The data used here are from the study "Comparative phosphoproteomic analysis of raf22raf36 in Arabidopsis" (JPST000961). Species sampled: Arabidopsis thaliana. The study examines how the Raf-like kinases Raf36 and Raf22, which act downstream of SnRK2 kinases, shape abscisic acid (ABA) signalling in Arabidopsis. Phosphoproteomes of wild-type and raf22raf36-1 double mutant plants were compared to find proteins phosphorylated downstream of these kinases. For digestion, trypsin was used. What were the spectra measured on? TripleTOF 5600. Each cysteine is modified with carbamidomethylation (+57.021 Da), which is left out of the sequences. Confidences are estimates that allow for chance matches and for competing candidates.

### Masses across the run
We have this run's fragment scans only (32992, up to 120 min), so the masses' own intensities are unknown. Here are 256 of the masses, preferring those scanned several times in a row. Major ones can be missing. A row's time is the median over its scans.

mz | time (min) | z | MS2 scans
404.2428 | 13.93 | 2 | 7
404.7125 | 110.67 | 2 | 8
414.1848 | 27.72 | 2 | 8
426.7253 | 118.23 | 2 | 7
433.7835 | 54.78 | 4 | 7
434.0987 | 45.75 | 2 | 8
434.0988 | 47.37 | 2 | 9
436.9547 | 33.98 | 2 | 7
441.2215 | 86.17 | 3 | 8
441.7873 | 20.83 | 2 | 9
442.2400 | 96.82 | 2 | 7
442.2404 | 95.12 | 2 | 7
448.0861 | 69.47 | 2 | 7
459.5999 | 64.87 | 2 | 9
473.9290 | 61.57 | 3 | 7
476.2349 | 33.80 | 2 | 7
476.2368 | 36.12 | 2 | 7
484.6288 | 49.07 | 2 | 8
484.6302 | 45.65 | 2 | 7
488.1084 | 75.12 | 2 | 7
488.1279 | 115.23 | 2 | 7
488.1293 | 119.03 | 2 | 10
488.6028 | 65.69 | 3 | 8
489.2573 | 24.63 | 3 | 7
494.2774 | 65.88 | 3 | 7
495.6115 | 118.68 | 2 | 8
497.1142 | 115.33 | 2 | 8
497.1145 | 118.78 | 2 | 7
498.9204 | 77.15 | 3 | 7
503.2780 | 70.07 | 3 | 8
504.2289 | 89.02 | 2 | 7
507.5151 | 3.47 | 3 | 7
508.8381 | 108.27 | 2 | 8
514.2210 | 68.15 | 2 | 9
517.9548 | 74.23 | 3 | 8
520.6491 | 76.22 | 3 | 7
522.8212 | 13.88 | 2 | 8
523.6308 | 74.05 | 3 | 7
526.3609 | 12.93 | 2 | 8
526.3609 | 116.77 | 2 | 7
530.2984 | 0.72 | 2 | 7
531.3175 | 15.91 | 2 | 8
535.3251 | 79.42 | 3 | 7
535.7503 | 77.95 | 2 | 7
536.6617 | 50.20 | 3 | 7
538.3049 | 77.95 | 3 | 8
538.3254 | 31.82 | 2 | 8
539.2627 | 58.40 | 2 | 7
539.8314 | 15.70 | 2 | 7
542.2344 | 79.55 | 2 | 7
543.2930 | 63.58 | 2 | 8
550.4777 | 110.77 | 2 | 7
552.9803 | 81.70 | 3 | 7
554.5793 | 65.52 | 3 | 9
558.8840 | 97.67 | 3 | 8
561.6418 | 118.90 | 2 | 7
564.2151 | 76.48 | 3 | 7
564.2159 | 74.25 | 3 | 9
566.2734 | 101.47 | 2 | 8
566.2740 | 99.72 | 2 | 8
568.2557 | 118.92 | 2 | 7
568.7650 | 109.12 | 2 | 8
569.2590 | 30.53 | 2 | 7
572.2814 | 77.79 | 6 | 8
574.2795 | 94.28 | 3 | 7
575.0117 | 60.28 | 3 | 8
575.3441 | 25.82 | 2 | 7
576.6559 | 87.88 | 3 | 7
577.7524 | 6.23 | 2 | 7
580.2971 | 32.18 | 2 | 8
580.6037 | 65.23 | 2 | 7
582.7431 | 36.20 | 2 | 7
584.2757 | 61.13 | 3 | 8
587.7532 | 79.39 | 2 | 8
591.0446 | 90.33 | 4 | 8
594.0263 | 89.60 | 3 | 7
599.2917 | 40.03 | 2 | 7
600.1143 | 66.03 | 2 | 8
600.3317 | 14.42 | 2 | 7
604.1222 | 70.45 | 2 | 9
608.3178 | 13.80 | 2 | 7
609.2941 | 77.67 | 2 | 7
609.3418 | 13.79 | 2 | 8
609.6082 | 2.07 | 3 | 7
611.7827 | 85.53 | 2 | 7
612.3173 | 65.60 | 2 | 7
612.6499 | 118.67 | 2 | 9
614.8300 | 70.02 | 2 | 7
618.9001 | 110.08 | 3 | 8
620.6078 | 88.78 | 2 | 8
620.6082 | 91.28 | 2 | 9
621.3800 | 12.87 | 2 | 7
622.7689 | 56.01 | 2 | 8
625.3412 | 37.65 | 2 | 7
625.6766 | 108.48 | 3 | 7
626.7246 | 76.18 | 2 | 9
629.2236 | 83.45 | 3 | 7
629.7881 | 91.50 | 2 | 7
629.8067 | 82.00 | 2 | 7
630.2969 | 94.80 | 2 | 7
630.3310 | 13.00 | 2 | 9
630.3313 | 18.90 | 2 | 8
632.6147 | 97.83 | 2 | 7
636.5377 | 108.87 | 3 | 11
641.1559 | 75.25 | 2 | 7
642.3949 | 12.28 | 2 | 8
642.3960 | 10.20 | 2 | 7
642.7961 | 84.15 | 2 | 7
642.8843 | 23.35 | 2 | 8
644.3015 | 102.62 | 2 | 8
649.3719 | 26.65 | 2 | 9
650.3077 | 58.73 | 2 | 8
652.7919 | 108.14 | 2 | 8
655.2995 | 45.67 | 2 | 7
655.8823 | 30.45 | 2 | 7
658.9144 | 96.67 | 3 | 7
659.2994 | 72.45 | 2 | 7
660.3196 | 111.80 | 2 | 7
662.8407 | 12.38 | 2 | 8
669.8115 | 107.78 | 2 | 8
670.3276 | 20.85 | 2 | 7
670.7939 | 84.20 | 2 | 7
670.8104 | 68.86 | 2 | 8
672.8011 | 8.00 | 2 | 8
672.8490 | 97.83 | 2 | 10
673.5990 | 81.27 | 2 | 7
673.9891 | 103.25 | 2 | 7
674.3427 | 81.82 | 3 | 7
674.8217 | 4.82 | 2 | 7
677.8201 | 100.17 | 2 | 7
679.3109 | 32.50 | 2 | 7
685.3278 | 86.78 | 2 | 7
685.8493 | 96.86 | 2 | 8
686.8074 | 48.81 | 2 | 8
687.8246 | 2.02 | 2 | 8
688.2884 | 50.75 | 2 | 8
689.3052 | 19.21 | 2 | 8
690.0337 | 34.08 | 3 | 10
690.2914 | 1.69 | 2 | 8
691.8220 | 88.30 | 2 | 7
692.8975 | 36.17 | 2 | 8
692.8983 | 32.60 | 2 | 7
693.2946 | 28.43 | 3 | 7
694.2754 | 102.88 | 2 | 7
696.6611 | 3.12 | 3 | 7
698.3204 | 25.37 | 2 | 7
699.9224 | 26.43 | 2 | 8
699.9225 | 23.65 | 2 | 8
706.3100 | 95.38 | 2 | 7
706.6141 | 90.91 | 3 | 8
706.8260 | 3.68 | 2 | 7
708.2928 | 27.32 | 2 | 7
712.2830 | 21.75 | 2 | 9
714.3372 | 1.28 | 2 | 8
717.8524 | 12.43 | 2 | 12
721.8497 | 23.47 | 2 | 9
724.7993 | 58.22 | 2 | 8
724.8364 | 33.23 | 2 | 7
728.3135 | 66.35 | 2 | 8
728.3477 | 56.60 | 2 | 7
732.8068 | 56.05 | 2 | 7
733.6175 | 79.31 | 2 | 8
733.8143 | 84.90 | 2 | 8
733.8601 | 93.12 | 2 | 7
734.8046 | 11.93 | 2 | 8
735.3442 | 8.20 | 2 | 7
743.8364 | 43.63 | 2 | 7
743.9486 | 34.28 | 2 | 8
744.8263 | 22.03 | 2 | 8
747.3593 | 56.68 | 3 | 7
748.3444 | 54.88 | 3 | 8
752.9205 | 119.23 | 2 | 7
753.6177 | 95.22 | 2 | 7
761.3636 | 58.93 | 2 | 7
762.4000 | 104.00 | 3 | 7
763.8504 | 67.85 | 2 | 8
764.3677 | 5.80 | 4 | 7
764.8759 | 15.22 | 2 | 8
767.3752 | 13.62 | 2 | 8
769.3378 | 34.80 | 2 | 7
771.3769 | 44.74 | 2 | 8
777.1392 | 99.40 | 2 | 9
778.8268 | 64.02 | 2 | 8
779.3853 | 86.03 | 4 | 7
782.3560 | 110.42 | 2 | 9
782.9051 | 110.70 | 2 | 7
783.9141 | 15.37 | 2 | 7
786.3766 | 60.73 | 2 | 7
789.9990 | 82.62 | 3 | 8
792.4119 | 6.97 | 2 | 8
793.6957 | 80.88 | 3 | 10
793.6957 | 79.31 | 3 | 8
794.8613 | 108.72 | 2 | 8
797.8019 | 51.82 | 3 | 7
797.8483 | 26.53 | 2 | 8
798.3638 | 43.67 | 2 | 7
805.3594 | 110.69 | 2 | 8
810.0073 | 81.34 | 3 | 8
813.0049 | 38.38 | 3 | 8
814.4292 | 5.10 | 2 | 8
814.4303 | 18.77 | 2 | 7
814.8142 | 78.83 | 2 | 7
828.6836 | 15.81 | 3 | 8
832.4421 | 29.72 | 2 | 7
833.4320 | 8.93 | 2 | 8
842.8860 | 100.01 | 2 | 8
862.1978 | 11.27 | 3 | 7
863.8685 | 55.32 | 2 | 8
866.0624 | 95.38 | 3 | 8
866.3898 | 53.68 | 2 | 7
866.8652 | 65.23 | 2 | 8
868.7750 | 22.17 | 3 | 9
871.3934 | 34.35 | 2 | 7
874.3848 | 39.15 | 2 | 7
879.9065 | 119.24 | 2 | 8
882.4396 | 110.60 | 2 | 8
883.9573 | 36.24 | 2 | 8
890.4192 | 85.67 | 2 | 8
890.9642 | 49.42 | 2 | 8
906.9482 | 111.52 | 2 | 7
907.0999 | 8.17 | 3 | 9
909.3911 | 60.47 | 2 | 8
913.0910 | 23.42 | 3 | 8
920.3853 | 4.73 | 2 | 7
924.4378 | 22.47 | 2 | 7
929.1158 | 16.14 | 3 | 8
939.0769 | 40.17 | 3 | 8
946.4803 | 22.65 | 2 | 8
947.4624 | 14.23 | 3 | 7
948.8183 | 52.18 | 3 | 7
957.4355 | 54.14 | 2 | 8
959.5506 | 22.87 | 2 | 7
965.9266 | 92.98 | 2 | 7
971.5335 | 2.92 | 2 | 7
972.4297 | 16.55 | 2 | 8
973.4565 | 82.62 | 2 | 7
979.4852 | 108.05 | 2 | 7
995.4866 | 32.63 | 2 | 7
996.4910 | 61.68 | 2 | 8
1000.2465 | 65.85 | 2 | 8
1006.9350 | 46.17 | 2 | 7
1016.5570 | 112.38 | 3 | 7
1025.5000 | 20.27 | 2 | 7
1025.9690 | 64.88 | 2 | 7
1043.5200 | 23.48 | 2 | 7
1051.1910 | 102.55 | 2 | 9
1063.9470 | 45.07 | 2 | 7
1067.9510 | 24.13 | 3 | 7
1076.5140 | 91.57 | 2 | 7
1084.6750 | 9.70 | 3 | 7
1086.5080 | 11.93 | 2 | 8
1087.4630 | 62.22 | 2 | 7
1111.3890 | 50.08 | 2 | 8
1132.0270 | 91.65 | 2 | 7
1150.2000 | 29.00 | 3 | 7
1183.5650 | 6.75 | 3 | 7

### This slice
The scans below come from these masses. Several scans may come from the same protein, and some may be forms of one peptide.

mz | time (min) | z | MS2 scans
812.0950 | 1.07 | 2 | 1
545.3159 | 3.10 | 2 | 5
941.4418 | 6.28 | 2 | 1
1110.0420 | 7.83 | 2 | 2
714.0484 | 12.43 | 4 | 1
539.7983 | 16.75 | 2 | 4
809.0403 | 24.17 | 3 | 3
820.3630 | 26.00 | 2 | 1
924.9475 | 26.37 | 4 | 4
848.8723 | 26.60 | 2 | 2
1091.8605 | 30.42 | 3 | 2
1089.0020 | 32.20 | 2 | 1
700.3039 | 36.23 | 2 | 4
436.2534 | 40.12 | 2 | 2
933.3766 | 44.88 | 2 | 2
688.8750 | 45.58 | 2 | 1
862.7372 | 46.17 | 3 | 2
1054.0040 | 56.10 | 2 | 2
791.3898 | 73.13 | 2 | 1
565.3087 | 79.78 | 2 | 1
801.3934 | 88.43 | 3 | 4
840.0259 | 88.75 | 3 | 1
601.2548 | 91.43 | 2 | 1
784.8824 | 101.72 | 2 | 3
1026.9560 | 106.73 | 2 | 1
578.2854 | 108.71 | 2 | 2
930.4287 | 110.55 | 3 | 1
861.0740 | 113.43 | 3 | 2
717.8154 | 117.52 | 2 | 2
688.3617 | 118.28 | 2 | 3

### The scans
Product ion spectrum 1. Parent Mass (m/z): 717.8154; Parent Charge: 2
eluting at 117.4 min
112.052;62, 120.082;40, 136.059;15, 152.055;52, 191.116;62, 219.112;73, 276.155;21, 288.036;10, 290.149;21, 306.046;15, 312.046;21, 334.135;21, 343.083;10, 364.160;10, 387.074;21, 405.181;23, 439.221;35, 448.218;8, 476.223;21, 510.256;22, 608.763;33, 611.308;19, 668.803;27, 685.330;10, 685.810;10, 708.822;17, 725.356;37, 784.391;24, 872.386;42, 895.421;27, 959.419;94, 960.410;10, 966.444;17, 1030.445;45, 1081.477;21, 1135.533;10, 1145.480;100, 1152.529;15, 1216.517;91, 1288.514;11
Matched peaks:
  1145.480 y10
  959.419 y8
  1216.517 y11
  219.112 b2
  191.116 a2
  1030.445 y9
  872.386 y7
  120.082 F immonium
  725.356 y6
  439.221 y3
  608.763 y11²⁺
  895.421 y8-CH4SO
  405.181 b4
  510.256 y4
  1081.477 y10-CH4SO
  276.155 y2
  290.149 b3
  476.223 b5
  611.308 y5
  708.822 precursor-H2O²⁺
  1288.514 b12
  448.218 a5
Leading candidate: AFADASM(ox)NTAYEK
ID confidence: secure

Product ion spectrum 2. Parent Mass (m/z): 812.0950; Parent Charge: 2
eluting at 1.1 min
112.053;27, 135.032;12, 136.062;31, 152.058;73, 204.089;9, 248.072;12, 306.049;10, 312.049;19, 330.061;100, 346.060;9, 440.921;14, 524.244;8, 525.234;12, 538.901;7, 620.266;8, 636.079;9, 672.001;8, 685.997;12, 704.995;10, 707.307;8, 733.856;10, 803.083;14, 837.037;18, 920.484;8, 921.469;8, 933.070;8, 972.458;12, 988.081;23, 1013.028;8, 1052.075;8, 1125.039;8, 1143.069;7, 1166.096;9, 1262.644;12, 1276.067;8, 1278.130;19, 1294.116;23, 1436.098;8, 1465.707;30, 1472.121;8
Matched peaks: none
Leading candidate: none found

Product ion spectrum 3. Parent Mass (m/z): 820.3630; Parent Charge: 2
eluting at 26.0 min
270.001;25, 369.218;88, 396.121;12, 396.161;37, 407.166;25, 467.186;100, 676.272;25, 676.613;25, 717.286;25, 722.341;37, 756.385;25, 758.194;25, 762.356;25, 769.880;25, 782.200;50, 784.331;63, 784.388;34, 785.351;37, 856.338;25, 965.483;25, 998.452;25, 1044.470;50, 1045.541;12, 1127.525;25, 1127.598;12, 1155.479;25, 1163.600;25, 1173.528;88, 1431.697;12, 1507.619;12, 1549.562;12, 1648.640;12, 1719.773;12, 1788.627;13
Matched peaks: none
Leading candidate: no confident match

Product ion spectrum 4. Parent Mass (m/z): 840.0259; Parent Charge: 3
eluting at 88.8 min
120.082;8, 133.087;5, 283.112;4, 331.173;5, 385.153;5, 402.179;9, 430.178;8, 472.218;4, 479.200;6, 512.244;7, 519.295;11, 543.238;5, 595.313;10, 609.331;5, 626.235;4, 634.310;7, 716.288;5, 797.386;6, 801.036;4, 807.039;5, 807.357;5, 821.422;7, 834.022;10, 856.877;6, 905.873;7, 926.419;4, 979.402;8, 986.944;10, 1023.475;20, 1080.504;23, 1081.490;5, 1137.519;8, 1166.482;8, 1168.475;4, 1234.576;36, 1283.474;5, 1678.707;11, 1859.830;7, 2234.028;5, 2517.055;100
Matched peaks: none
Leading candidate: not identified

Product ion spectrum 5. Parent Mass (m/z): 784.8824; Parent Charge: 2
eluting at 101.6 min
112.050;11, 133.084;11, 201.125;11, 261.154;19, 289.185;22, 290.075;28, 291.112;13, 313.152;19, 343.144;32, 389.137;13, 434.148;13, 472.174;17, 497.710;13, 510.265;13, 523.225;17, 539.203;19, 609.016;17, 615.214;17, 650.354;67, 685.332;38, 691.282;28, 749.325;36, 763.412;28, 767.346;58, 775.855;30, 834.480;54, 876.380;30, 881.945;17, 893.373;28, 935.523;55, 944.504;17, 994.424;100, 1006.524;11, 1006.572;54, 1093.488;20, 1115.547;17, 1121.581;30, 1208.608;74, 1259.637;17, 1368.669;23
Matched peaks:
  1208.608 y12
  650.354 y6
  935.523 y9
  1006.572 y10
  834.480 y8
  343.144 b3-H2O
  1121.581 y11
  1368.669 y13
  289.185 y3
  201.125 b2
Leading candidate: VTCSDATAIFDVAAK
ID confidence: secure

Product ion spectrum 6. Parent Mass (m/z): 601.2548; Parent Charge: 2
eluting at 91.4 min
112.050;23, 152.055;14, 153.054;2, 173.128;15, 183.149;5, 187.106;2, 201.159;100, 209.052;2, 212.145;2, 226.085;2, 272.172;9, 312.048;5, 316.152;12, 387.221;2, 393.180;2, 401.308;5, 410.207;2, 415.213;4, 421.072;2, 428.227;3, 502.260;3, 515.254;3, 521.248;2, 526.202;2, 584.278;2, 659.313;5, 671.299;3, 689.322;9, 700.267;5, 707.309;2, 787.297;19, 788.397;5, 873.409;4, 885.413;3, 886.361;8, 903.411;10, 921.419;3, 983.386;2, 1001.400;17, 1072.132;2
Matched peaks:
  787.297 y7
  1001.400 y9
  173.128 a2
  316.152 b3
  903.411 y9-H3PO4
  689.322 y7-H3PO4
  272.172 y2
  886.361 y8
  788.397 y8-H3PO4
  700.267 y6
  415.213 b4
  515.254 y5-H3PO4
  428.227 y4-H3PO4
  502.260 b5
  983.386 y9-H2O
  526.202 y4
Leading candidate: SIDVSSSSS(ph)PR
ID confidence: favoured
Close rivals: SIDVSSSS(ph)SPR (outside chance)

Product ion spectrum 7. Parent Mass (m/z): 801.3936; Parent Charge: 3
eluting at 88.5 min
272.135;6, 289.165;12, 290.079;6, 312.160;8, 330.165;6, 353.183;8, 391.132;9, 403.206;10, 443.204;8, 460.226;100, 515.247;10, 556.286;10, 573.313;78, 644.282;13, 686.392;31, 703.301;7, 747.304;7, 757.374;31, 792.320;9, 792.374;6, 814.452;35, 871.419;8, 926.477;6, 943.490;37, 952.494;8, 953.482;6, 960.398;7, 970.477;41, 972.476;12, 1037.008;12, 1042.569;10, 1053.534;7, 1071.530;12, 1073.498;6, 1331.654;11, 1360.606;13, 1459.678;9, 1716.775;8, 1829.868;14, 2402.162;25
Matched peaks:
  460.226 y4
  573.313 y5
  970.477 b9
  814.452 y7
  757.374 b7
  686.392 y6
  1360.606 b12
  644.282 b6
  1071.530 b10
  289.165 y2
  403.206 y3
  556.286 y5-NH3
  515.247 b5
  1459.678 b13
  871.419 b8
  312.160 b3-H2O
  443.204 y4-NH3
  1053.534 b10-H2O
  272.135 y2-NH3
  290.079 internal CE
  330.165 b3
Leading candidate: DTLGQEINVTCEVQQLLGNNR via the M+1 peak
ID confidence: probable

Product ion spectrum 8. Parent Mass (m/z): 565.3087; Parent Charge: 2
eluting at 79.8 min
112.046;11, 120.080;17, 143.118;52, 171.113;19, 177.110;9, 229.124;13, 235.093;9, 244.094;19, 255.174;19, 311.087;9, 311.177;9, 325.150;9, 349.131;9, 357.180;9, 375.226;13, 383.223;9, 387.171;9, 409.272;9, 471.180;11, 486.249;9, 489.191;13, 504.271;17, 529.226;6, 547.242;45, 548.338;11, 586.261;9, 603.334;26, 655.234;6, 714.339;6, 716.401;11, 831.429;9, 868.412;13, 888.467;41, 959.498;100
Matched peaks:
  959.498 y9
  143.118 a2
  888.467 y8
  603.334 y5
  244.094 internal AGD
  171.113 b2
  504.271 y4
  375.226 y3
  486.249 y4-H2O
  831.429 y7
Leading candidate: GIAGDLVEEVK
ID confidence: secure

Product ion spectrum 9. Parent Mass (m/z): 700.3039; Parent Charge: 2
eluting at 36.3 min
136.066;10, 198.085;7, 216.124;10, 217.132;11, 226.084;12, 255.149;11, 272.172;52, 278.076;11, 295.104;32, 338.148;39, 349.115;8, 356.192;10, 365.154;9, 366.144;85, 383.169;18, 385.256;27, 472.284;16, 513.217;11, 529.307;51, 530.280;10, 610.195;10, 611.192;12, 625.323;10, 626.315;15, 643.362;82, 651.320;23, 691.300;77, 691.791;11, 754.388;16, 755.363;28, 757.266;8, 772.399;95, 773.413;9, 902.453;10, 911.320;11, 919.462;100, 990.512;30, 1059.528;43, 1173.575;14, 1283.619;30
Matched peaks:
  919.462 y8
  772.399 y7
  643.362 y6
  691.300 precursor-H2O²⁺
  272.172 y2
  529.307 y5
  1059.528 y10-H3PO4
  990.512 y9
  755.363 y7-NH3
  385.256 y3
  651.320 precursor-H3PO4²⁺
  383.169 b4-H3PO4
  472.284 y4
  754.388 y7-H2O
  626.315 y6-NH3
  1173.575 y11-H3PO4
  226.084 b2-NH3
  611.192 b5-NH3
  255.149 y2-NH3
  691.791 precursor-NH3²⁺
  610.195 b5-H2O
  902.453 y8-NH3
  757.266 b6
Leading candidate: QNS(ph)AFENGSLPR
ID confidence: secure

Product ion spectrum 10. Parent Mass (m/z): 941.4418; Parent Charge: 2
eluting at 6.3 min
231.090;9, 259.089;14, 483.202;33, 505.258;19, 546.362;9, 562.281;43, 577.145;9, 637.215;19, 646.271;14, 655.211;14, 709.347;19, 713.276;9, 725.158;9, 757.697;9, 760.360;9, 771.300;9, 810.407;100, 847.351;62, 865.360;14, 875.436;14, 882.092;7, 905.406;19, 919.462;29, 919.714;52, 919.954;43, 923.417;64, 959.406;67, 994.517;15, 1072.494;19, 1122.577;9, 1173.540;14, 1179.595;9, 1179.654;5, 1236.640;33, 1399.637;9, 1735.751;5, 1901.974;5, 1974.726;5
Matched peaks:
  810.407 y8
  959.406 b9
  562.281 y6
  483.202 b4
  505.258 y5
  709.347 y7
  1072.494 b10
  994.517 y10
  646.271 b5
  1173.540 b11
  1122.577 y11
  1179.595 y12
  1735.751 b17
Leading candidate: (pyro)-QIEEYGGQAITFGGDVSK
ID confidence: probable

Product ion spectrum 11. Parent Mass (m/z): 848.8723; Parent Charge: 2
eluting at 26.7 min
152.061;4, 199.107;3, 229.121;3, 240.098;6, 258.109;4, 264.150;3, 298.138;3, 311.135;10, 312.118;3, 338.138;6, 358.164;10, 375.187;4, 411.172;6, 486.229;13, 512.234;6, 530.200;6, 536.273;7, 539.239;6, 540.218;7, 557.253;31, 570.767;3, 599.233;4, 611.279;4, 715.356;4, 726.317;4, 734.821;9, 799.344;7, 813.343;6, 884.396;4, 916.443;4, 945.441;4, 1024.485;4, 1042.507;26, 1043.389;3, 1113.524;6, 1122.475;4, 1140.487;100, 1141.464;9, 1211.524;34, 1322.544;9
Matched peaks:
  1140.487 y10
  1211.524 y11
  557.253 b5
  1042.507 y10-H3PO4
  486.229 b4
  358.164 b3
  1322.544 y12-NH3
  734.821 y13²⁺
  240.098 internal EQ-H2O
  411.172 y3
  539.239 b5-H2O
  813.343 y7
  1113.524 y11-H3PO4
  258.109 internal EQ
  611.279 y5
  715.356 y7-H3PO4
  726.317 y6
  884.396 b8
  945.441 y9-H3PO4
  1122.475 y10-H2O
  199.107 internal PT
  229.121 b2
Leading candidate: DIEQAPTESDSLS(ph)PK
ID confidence: probable

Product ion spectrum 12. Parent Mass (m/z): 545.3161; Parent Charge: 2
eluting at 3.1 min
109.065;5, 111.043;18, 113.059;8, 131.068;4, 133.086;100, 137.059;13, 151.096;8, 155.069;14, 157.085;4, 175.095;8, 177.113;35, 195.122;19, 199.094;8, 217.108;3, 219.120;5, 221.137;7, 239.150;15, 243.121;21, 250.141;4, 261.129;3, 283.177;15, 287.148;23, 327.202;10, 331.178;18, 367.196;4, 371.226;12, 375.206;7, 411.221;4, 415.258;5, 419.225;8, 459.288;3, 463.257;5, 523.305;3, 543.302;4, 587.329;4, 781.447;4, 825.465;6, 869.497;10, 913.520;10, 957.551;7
Matched peaks: none
Leading candidate: no confident match

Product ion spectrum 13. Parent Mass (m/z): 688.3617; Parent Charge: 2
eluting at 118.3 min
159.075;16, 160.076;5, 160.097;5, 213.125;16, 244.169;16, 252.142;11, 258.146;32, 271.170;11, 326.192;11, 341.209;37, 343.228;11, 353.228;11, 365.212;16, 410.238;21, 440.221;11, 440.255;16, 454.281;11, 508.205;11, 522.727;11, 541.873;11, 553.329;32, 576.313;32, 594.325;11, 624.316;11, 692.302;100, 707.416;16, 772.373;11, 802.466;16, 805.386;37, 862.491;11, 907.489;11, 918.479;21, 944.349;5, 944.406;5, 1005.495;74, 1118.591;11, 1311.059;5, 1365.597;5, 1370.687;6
Matched peaks:
  692.302 y6
  1005.495 y9
  805.386 y7
  258.146 b3
  553.329 b6-H2O
  410.238 y4-H3PO4
  918.479 y8
  159.075 b2
  244.169 y2
  440.255 b5-H2O
  707.416 y7-H3PO4
  594.325 y6-H3PO4
  1118.591 y10
Leading candidate: SAVISLLPSS(ph)PPK
ID confidence: probable
Close rivals: SAVISLLPS(ph)SPPK (outside chance)

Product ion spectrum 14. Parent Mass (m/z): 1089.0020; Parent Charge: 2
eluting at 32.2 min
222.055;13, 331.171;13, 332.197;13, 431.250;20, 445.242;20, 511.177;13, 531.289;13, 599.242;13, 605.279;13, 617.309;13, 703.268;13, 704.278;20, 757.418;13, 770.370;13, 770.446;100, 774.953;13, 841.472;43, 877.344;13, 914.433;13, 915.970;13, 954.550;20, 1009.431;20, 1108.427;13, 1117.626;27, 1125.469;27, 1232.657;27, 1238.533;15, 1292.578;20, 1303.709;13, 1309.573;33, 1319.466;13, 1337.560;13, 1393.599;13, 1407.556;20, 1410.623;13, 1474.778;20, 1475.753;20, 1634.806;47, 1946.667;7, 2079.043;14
Matched peaks:
  770.446 y7
  1634.806 y15
  841.472 y8
  1309.573 b12-H3PO4
  1117.626 y10
  1125.469 b10-H3PO4
  1232.657 y11
  1474.778 y14
  445.242 b4-H3PO4
  954.550 y9
  1407.556 b12
  1238.533 b11-H3PO4
  332.197 y3
  605.279 b5-H3PO4
  703.268 b5
  915.970 y17-H2O²⁺
  1303.709 y12
Leading candidate: T(ph)FTICGNADYLAPEIVQGK
ID confidence: favoured
Close rivals: TFT(ph)ICGNADYLAPEIVQGK (outside chance)

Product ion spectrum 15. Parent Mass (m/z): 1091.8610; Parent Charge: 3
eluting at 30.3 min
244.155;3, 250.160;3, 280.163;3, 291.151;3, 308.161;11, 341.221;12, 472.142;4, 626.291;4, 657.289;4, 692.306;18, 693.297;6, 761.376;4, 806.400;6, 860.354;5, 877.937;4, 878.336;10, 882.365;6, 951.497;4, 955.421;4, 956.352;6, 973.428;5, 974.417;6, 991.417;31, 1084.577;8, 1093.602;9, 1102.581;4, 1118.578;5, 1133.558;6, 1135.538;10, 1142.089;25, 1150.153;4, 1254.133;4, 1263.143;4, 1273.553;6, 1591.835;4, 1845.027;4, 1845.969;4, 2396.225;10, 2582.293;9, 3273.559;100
Matched peaks:
  991.417 b9
  1142.089 y21²⁺
  692.306 y6
  341.221 y3
  2396.225 y22
  878.336 b8
  2582.293 b24
  1133.558 y21-NH3²⁺
  1273.553 b12
  973.428 b9-H2O
  1118.578 y10
  877.937 y16²⁺
  951.497 y17²⁺
  1254.133 y23-NH3²⁺
Leading candidate: GTDQSCTQLPGQVFNQHSAVISLLPSS(ph)PPK
ID confidence: favoured
Close rivals: GTDQSCTQLPGQVFNQHSAVISLLPS(ph)SPPK (outside chance)

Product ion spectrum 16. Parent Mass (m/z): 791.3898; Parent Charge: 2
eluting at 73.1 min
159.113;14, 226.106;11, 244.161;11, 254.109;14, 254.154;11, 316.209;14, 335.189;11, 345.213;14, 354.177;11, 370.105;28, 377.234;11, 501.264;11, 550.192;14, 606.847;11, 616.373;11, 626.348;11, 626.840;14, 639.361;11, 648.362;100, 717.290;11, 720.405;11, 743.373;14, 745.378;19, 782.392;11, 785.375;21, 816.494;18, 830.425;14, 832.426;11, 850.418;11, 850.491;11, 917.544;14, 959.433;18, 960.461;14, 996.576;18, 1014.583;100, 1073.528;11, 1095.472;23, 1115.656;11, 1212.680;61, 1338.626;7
Matched peaks:
  648.362 y13-H3PO4²⁺
  1014.583 y10
  1212.680 y12
  370.105 b3
  816.494 y8
  996.576 y10-H2O
  345.213 y3
  550.192 b5-H2O
  917.544 y9
  782.392 precursor-H2O²⁺
  244.161 y2
  606.847 y12²⁺
  616.373 y6
  1338.626 b13
Leading candidate: STT(ph)PTPTLSGLTTPK
ID confidence: uncertain
Close rivals: S(ph)TTPTPTLSGLTTPK (outside chance); ST(ph)TPTPTLSGLTTPK (outside chance)

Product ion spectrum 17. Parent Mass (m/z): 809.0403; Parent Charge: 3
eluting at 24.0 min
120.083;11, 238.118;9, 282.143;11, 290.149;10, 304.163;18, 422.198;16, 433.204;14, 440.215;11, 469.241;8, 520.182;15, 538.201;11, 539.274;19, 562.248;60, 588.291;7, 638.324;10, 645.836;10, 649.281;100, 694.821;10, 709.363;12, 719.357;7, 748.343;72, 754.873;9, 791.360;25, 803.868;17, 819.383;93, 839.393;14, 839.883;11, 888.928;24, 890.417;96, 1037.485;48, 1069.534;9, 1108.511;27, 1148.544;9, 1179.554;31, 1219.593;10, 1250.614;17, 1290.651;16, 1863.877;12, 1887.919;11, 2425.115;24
Matched peaks:
  649.281 y5
  890.417 y8
  819.383 y7
  748.343 y6
  562.248 y4
  1037.485 y9
  1179.554 y11
  1108.511 y10
  2425.115 precursor
  304.163 y2
  1250.614 y12
  1290.651 b14-H3PO4
  520.182 b5-H2O
  839.393 y16²⁺
  433.204 y3
  1863.877 b19
  538.201 b5
  440.215 b5-H3PO4
  120.083 F immonium
  1887.919 y18
  1219.593 b13-H3PO4
  290.149 internal AAF
  638.324 internal PINQNA
  238.118 b3-H3PO4
Leading candidate: S(ph)APTTPINQNAAAAFAAVSEEER
ID confidence: favoured
Close rivals: SAPTT(ph)PINQNAAAAFAAVSEEER (outside chance); SAPT(ph)TPINQNAAAAFAAVSEEER (outside chance)

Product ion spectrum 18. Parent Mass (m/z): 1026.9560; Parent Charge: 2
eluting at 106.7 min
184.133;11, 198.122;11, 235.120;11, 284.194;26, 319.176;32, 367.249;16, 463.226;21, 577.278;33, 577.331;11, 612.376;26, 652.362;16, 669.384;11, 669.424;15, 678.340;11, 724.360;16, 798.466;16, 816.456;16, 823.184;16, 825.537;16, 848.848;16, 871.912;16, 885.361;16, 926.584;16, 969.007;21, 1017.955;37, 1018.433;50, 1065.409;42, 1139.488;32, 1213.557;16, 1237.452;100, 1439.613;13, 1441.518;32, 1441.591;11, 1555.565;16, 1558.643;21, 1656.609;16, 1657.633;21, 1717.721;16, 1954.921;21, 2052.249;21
Matched peaks:
  1237.452 y12
  1018.433 precursor-NH3²⁺
  1065.409 y10
  1017.955 precursor-H2O²⁺
  577.278 y6
  319.176 y3
  1139.488 y12-H3PO4
  1441.518 y14
  612.376 b6
  284.194 b3
  463.226 y5
  1558.643 y16-H3PO4
  798.466 b8-H2O
  1656.609 y16
  652.362 b7-NH3
  816.456 b8
  885.361 y17²⁺
  1555.565 y15
  1717.721 b17-NH3
  669.384 b7
Leading candidate: VLALTNGFGDSSS(ph)FNGSSGR
ID confidence: uncertain
Close rivals: VLALTNGFGDSS(ph)SFNGSSGR (outside chance); VLALTNGFGDS(ph)SSFNGSSGR (outside chance)

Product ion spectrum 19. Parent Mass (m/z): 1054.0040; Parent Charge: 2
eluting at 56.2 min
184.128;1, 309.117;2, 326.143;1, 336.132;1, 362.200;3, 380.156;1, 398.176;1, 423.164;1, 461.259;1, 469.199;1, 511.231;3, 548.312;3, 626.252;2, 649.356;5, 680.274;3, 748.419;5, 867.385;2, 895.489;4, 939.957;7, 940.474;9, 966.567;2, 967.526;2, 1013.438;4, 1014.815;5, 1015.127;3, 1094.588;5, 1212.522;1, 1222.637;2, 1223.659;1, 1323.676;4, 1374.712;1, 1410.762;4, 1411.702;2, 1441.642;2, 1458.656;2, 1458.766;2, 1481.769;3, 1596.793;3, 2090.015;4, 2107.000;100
Matched peaks:
  2107.000 precursor
  939.957 y18²⁺
  1094.588 y10
  649.356 y6
  748.419 y7
  895.489 y8
  1013.438 b10
  1323.676 y12
  1481.769 y14
  548.312 y5
  680.274 b7-NH3
  362.200 y3
  1596.793 y15
  511.231 b5
  1441.642 b14-NH3
  309.117 b3-NH3
  1222.637 y11
  626.252 b6
  1458.656 b14
  1212.522 b12
  326.143 b3
  423.164 b4-NH3
Leading candidate: NNPNADASTQQAFVTSVTNK
ID confidence: secure

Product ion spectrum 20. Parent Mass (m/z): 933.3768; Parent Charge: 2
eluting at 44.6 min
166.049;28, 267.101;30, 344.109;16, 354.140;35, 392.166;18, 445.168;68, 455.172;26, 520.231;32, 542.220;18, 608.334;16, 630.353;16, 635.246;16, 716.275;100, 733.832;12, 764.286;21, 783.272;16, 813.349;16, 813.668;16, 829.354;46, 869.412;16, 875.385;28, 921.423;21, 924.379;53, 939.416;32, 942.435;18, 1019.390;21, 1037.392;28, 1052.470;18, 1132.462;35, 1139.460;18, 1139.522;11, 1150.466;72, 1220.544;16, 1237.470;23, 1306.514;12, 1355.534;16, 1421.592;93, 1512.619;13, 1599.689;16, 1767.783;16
Matched peaks:
  716.275 y7
  1421.592 y13
  1150.466 b10
  445.168 b4
  924.379 precursor-H2O²⁺
  829.354 y8
  1132.462 b10-H2O
  354.140 y3
  939.416 b9-H3PO4
  267.101 y2
  1037.392 b9
  455.172 y4
  1019.390 b9-H2O
  542.220 b5
  942.435 y9
  1512.619 b14
  1306.514 b12-H2O
  1139.522 b11-H3PO4
Leading candidate: DNNTPS(ph)QSIISSSTSTM(ox)
ID confidence: probable
Close rivals: DNNTPSQS(ph)IISSSTSTM(ox) (outside chance)

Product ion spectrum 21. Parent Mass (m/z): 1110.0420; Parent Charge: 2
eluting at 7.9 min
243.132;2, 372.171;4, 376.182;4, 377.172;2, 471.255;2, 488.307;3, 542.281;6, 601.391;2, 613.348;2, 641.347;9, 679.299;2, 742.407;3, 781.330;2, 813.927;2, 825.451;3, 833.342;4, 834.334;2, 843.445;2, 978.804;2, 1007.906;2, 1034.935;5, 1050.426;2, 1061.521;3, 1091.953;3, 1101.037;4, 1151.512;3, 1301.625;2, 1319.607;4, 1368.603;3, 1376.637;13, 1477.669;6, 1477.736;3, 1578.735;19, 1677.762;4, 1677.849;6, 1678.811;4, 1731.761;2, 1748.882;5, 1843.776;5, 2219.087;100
Matched peaks:
  1578.735 y14
  1376.637 y12
  641.347 b6
  542.281 b5
  1477.669 y13
  1101.037 precursor-H2O²⁺
  372.171 b3
  1319.607 y11
  825.451 b8-H2O
  742.407 b7
  488.307 y4
  1061.521 y9
  1301.625 y11-H2O
  601.391 y5
  843.445 b8
  1731.761 b16
  243.132 b2
Leading candidate: LEEVAVTTGEEDEDTILDLK
ID confidence: secure

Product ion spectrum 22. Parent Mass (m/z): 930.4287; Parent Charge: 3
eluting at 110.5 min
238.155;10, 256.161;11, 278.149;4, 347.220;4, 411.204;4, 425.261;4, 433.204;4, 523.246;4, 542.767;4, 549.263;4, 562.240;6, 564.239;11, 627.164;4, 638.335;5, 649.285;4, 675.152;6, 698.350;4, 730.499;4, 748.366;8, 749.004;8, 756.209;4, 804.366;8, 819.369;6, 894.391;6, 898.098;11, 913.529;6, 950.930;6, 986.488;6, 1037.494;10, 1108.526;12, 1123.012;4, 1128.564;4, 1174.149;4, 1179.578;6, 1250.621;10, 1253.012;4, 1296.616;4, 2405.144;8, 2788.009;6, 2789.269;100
Matched peaks:
  2789.269 precursor
  1108.526 y10
  1037.494 y9
  1250.621 y12
  804.366 b7-H3PO4
  562.240 y4
  819.369 y7
  1179.578 y11
  1128.564 b10-H3PO4
  425.261 b4-H3PO4
  433.204 y3
  523.246 b4
  649.285 y5
Leading candidate: KRS(ph)APTT(ph)PINQNAAAAFAAVSEEER
ID confidence: favoured
Close rivals: KRS(ph)APT(ph)TPINQNAAAAFAAVSEEER (outside chance); KRSAPT(ph)T(ph)PINQNAAAAFAAVSEEER (outside chance)

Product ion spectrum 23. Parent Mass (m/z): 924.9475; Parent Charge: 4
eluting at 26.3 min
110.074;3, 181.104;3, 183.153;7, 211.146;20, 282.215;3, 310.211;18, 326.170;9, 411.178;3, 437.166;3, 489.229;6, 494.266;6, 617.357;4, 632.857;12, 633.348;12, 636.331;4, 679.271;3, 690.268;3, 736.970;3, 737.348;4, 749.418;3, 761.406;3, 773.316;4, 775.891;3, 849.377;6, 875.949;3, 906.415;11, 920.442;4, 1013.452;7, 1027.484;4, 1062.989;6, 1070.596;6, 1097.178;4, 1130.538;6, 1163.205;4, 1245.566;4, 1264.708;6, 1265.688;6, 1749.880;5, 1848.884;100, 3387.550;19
Matched peaks:
  1848.884 precursor²⁺
  211.146 b2
  3387.550 y32
  310.211 b3
  632.857 y12²⁺
  326.170 internal PID
  183.153 a2
  494.266 y4
  1264.708 y12
  1070.596 y10
  636.331 y6
  920.442 precursor-H2O⁴⁺
  617.357 b6-H2O
  110.074 H immonium
  282.215 a3
  749.418 y7
Leading candidate: PLVPIDYSTEEQEAVAHGGSGNT(ph)PPHLALAAEFAK
ID confidence: outside chance
Close rivals: PLVPIDYS(ph)TEEQEAVAHGGSGNTPPHLALAAEFAK (outside chance); PLVPIDY(ph)STEEQEAVAHGGSGNTPPHLALAAEFAK (outside chance); PLVPIDYSTEEQEAVAHGGS(ph)GNTPPHLALAAEFAK (outside chance)

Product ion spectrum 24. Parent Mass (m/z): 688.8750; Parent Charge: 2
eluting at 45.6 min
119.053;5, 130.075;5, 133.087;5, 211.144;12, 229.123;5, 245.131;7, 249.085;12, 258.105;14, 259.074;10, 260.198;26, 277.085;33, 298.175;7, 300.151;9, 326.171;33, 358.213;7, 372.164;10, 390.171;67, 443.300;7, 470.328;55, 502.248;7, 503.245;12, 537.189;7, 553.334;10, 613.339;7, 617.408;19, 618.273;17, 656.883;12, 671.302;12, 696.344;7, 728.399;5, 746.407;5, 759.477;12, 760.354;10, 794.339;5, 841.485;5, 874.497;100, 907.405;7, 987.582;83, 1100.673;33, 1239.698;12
Matched peaks:
  874.497 y8
  987.582 y9
  390.171 b3
  470.328 y4
  277.085 b2
  326.171 b3-CH4SO
  1100.673 y10
  260.198 y2
  617.408 y5
  618.273 b5
  759.477 y7
  211.144 internal PL
  503.245 b4
  671.302 b6-H2O
  259.074 b2-H2O
  372.164 b3-H2O
  760.354 b7
  358.213 internal FPL
Leading candidate: M(ox)ELIDAAFPLLK
ID confidence: secure

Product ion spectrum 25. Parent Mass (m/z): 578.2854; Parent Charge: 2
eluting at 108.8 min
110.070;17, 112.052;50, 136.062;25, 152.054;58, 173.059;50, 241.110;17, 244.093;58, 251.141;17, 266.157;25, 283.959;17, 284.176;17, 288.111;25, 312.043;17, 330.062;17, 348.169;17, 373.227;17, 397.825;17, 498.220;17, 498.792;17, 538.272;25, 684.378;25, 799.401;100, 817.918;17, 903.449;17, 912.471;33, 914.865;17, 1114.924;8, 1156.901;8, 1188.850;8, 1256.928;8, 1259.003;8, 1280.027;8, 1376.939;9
Matched peaks:
  799.401 y7
  244.093 b3
  173.059 b2
  912.471 y8
  684.378 y6
  110.070 H immonium
  284.176 y2
Leading candidate: DGAIDATIDHK
ID confidence: secure

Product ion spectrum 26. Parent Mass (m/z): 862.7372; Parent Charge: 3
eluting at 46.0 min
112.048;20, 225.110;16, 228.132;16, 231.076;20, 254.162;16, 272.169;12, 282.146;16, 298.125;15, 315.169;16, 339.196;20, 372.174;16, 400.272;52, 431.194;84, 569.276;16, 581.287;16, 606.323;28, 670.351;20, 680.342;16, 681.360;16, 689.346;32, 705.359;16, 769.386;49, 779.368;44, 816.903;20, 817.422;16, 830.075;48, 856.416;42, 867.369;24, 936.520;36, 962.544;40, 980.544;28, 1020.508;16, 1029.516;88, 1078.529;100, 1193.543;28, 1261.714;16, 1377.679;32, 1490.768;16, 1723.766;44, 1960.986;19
Matched peaks:
  1078.529 y9
  1029.516 y20²⁺
  431.194 b4-H3PO4
  400.272 y3
  769.386 b8-H3PO4
  830.075 precursor-H3PO4³⁺
  779.368 y6
  856.416 b9-H3PO4
  689.346 y12²⁺
  1377.679 y12
  980.544 y9-H3PO4
  867.369 b8
  816.903 y15²⁺
  1960.986 y19
  254.162 internal PR
  1020.508 y20-H2O²⁺
  581.287 y4
  680.342 y12-H2O²⁺
Leading candidate: S(ph)LTM(ox)PAAVSPGTPTTPTTPTT(ph)PRK
ID confidence: uncertain
Close rivals: SLT(ph)M(ox)PAAVSPGTPTTPTTPTT(ph)PRK (outside chance)

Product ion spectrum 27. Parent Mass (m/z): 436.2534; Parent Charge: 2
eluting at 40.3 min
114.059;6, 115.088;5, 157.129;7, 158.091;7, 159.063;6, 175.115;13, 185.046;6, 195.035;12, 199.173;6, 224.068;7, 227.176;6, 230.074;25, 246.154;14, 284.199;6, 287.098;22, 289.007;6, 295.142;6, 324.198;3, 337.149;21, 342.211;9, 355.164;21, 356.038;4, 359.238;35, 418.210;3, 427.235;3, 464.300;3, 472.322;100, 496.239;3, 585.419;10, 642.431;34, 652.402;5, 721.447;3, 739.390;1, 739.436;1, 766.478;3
Matched peaks:
  472.322 y4
  359.238 y3
  287.098 b3
  246.154 y2
  342.211 y3-NH3
  158.091 y1-NH3
  227.176 internal LL
  496.239 b5-NH3
  739.436 y7-H2O
Leading candidate: NGDLLIAR
ID confidence: probable
Close rivals: NDGLLIAR (outside chance)

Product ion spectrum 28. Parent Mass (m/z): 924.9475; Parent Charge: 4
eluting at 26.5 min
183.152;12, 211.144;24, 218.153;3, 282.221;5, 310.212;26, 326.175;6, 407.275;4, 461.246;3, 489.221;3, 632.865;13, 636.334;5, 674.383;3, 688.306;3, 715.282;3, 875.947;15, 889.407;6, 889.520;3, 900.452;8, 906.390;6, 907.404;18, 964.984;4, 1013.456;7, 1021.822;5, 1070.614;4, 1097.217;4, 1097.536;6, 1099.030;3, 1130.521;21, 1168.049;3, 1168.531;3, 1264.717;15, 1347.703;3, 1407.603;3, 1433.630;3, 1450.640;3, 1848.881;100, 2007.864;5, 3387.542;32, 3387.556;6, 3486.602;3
Matched peaks:
  1848.881 precursor²⁺
  310.212 b3
  211.144 b2
  1264.717 y12
  632.865 y12²⁺
  183.152 a2
  900.452 precursor-H3PO4⁴⁺
  1097.536 b10-H2O
  3387.556 y32
  282.221 a3
  636.334 y6
  1070.614 y10
  218.153 y2
  674.383 y13-H3PO4²⁺
  1168.049 b23-H3PO4²⁺
  3486.602 y33
Leading candidate: PLVPIDYSTEEQEAVAHGGSGNT(ph)PPHLALAAEFAK
ID confidence: outside chance
Close rivals: PLVPIDYS(ph)TEEQEAVAHGGSGNTPPHLALAAEFAK (outside chance); PLVPIDYSTEEQEAVAHGGS(ph)GNTPPHLALAAEFAK (outside chance); PLVPIDYST(ph)EEQEAVAHGGSGNTPPHLALAAEFAK (outside chance)

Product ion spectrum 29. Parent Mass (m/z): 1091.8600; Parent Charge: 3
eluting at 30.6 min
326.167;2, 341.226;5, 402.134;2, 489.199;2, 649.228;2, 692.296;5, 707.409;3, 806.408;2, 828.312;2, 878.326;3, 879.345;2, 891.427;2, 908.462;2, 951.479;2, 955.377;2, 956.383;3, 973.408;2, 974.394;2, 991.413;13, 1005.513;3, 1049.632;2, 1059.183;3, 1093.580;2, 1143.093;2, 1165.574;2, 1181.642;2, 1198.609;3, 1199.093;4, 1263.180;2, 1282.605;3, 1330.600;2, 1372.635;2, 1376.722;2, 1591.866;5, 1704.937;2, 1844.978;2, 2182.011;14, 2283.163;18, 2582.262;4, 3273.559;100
Matched peaks:
  3273.559 precursor
  2283.163 y21
  991.413 b9
  692.296 y6
  2582.262 b24
  1005.513 y9
  1198.609 y22²⁺
  878.326 b8
  1059.183 precursor-H3PO4³⁺
  707.409 y7-H3PO4
  974.394 b9-NH3
  973.408 b9-H2O
  489.199 b5
  649.228 b6
  951.479 y17²⁺
  1372.635 b13
Leading candidate: GTDQSCTQLPGQVFNQHSAVISLLPSS(ph)PPK
ID confidence: favoured
Close rivals: GTDQSCTQLPGQVFNQHSAVISLLPS(ph)SPPK (outside chance)

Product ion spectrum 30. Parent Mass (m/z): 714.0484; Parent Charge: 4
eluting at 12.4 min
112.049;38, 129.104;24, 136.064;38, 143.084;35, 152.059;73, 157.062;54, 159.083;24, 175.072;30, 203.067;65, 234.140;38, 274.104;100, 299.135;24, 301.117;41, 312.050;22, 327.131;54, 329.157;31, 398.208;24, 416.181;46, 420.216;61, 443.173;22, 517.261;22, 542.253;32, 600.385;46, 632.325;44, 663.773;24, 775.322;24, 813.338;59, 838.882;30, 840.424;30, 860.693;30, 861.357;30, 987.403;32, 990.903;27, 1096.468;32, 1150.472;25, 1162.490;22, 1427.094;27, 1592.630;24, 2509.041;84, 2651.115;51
Matched peaks:
  274.104 b3
  2509.041 y22
  203.067 b2
  420.216 y3
  813.338 y21³⁺
  327.131 b4-H2O
  2651.115 y24
  416.181 b5
  301.117 internal AND
  234.140 y2
  143.084 internal AA
  1096.468 y19-NH3²⁺
  175.072 a2
  860.693 y23³⁺
  1427.094 precursor²⁺
  990.903 y17²⁺
  129.104 y1-H2O
  775.322 y20³⁺
  1162.490 y20²⁺
Leading candidate: SDAAANDVETSGEHNRPDTSS(ph)PDWSK
ID confidence: outside chance
Close rivals: SDAAANDVETS(ph)GEHNRPDTSSPDWSK (outside chance); SDAAANDVET(ph)SGEHNRPDTSSPDWSK (outside chance); SDAAANDVETSGEHNRPDTS(ph)SPDWSK (outside chance)

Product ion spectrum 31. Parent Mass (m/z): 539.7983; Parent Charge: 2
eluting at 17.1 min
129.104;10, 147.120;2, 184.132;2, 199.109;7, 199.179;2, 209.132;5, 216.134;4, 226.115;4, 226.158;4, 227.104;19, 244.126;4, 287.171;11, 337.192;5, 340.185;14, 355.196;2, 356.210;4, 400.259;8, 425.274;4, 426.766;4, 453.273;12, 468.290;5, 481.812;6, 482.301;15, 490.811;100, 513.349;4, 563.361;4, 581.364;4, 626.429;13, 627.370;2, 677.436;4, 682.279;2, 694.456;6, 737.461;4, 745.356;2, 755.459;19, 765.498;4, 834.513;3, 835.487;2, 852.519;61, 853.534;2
Matched peaks: none
Leading candidate: unknown

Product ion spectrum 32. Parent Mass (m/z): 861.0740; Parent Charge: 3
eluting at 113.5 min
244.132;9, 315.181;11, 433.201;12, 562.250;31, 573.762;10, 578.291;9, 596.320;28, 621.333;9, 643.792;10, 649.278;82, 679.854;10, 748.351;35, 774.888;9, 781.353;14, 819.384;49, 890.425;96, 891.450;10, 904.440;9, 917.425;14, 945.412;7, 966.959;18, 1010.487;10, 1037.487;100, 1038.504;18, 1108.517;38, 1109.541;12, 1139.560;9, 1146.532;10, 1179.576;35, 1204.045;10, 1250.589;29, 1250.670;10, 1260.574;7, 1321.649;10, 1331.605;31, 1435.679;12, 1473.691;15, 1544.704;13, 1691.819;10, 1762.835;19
Matched peaks:
  1037.487 y9
  890.425 y8
  649.278 y5
  819.384 y7
  1108.517 y10
  748.351 y6
  1179.576 y11
  1331.605 b12
  562.250 y4
  1250.589 y12
  596.320 b6-H3PO4
  1762.835 b17
  966.959 b19²⁺
  1473.691 b14
  917.425 b18²⁺
  1544.704 b15
  1435.679 y14
  433.201 y3
  315.181 b3
  1010.487 b20²⁺
  573.762 b10²⁺
  1146.532 b10
  1204.045 b23²⁺
  1691.819 b16
  1321.649 y13
  904.440 b8
  1260.574 b11
Leading candidate: RSAPTT(ph)PINQNAAAAFAAVSEEER
ID confidence: favoured
Close rivals: RSAPT(ph)TPINQNAAAAFAAVSEEER (outside chance); RS(ph)APTTPINQNAAAAFAAVSEEER (outside chance)

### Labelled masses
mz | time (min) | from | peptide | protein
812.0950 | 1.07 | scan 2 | not assigned | -
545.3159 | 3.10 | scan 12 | not assigned | -
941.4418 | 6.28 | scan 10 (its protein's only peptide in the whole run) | (pyro)-QIEEYGGQAITFGGDVSK | At1g24360 (rests on one peptide)
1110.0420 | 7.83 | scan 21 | LEEVAVTTGEEDEDTILDLK | RANBP1B
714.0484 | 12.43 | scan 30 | SDAAANDVETSGEHNRPDTSS(ph)PDWSK (only a guess) | RBM25, if the peptide is right
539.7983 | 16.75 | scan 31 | not assigned | -
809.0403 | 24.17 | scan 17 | S(ph)APTTPINQNAAAAFAAVSEEER (site uncertain) | PCK1
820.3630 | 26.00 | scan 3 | not assigned | -
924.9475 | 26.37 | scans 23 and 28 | PLVPIDYSTEEQEAVAHGGSGNT(ph)PPHLALAAEFAK (only a guess) | RBM25, if the peptide is right
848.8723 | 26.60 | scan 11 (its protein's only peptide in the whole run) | DIEQAPTESDSLS(ph)PK | RIC1 C-terminal alpha solenoid region domain-containing protein (A0A5S9XMS9) (rests on one peptide)
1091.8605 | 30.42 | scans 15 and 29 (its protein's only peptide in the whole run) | GTDQSCTQLPGQVFNQHSAVISLLPSS(ph)PPK (site uncertain) | MLN51 (rests on one peptide)
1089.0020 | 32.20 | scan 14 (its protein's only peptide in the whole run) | T(ph)FTICGNADYLAPEIVQGK (site uncertain) | At2g20050/At2g20040 (rests on one peptide)
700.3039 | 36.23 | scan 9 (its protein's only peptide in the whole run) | QNS(ph)AFENGSLPR | GC5 (rests on one peptide)
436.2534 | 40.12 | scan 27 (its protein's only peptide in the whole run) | NGDLLIAR | GLV9 (rests on one peptide)
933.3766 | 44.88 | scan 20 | DNNTPS(ph)QSIISSSTSTM(ox) (site uncertain) | RPN3A
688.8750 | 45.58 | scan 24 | M(ox)ELIDAAFPLLK | MDH1
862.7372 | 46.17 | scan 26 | S(ph)LTM(ox)PAAVSPGTPTTPTTPTT(ph)PRK (only a guess) | DRM1, if the peptide is right
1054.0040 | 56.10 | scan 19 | NNPNADASTQQAFVTSVTNK | GLL23
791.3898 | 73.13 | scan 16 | STT(ph)PTPTLSGLTTPK (site uncertain) | Regulator of chromosome condensation (RCC1) family with FYVE zinc finger domain-containing protein (F4K148)
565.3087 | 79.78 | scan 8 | GIAGDLVEEVK | At3g58140
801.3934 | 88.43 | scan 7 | DTLGQEINVTCEVQQLLGNNR via the M+1 peak | atpB
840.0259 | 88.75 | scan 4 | not assigned | -
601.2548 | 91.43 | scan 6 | SIDVSSSSS(ph)PR (site uncertain) | SIS8
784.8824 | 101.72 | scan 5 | VTCSDATAIFDVAAK | GLDP2
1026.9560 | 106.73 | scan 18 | VLALTNGFGDSSS(ph)FNGSSGR (site uncertain) | Hyccin (A0A178UFA2)
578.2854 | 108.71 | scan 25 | DGAIDATIDHK | RPN3A (or a close relative)
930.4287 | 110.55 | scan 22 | KRS(ph)APTT(ph)PINQNAAAAFAAVSEEER (site uncertain) | PCK1
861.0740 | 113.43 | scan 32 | RSAPTT(ph)PINQNAAAAFAAVSEEER (site uncertain) | PCK1
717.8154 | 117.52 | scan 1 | AFADASM(ox)NTAYEK | CICDH
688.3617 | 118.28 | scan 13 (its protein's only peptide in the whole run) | SAVISLLPSS(ph)PPK (site uncertain) | MLN51 (rests on one peptide)

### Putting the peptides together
- Scans 13, 15 and 29: 2 peptides of Protein MLN51 homolog (MLN51, Q93ZJ9). These scans cover residues 390-419 of its 605 residues.
- Scans 17, 22 and 32: 3 peptides of Phosphoenolpyruvate carboxykinase (ATP) 1 (PCK1, Q9T074). These scans cover residues 60-84 of its 671 residues.
- Scans 20 and 25: 2 peptides of 26S proteasome non-ATPase regulatory subunit 3 homolog A (RPN3A, Q9LNU4). These scans cover residues 9-25 and 400-410 of its 488 residues. 1 of the peptides could also come from a close relative.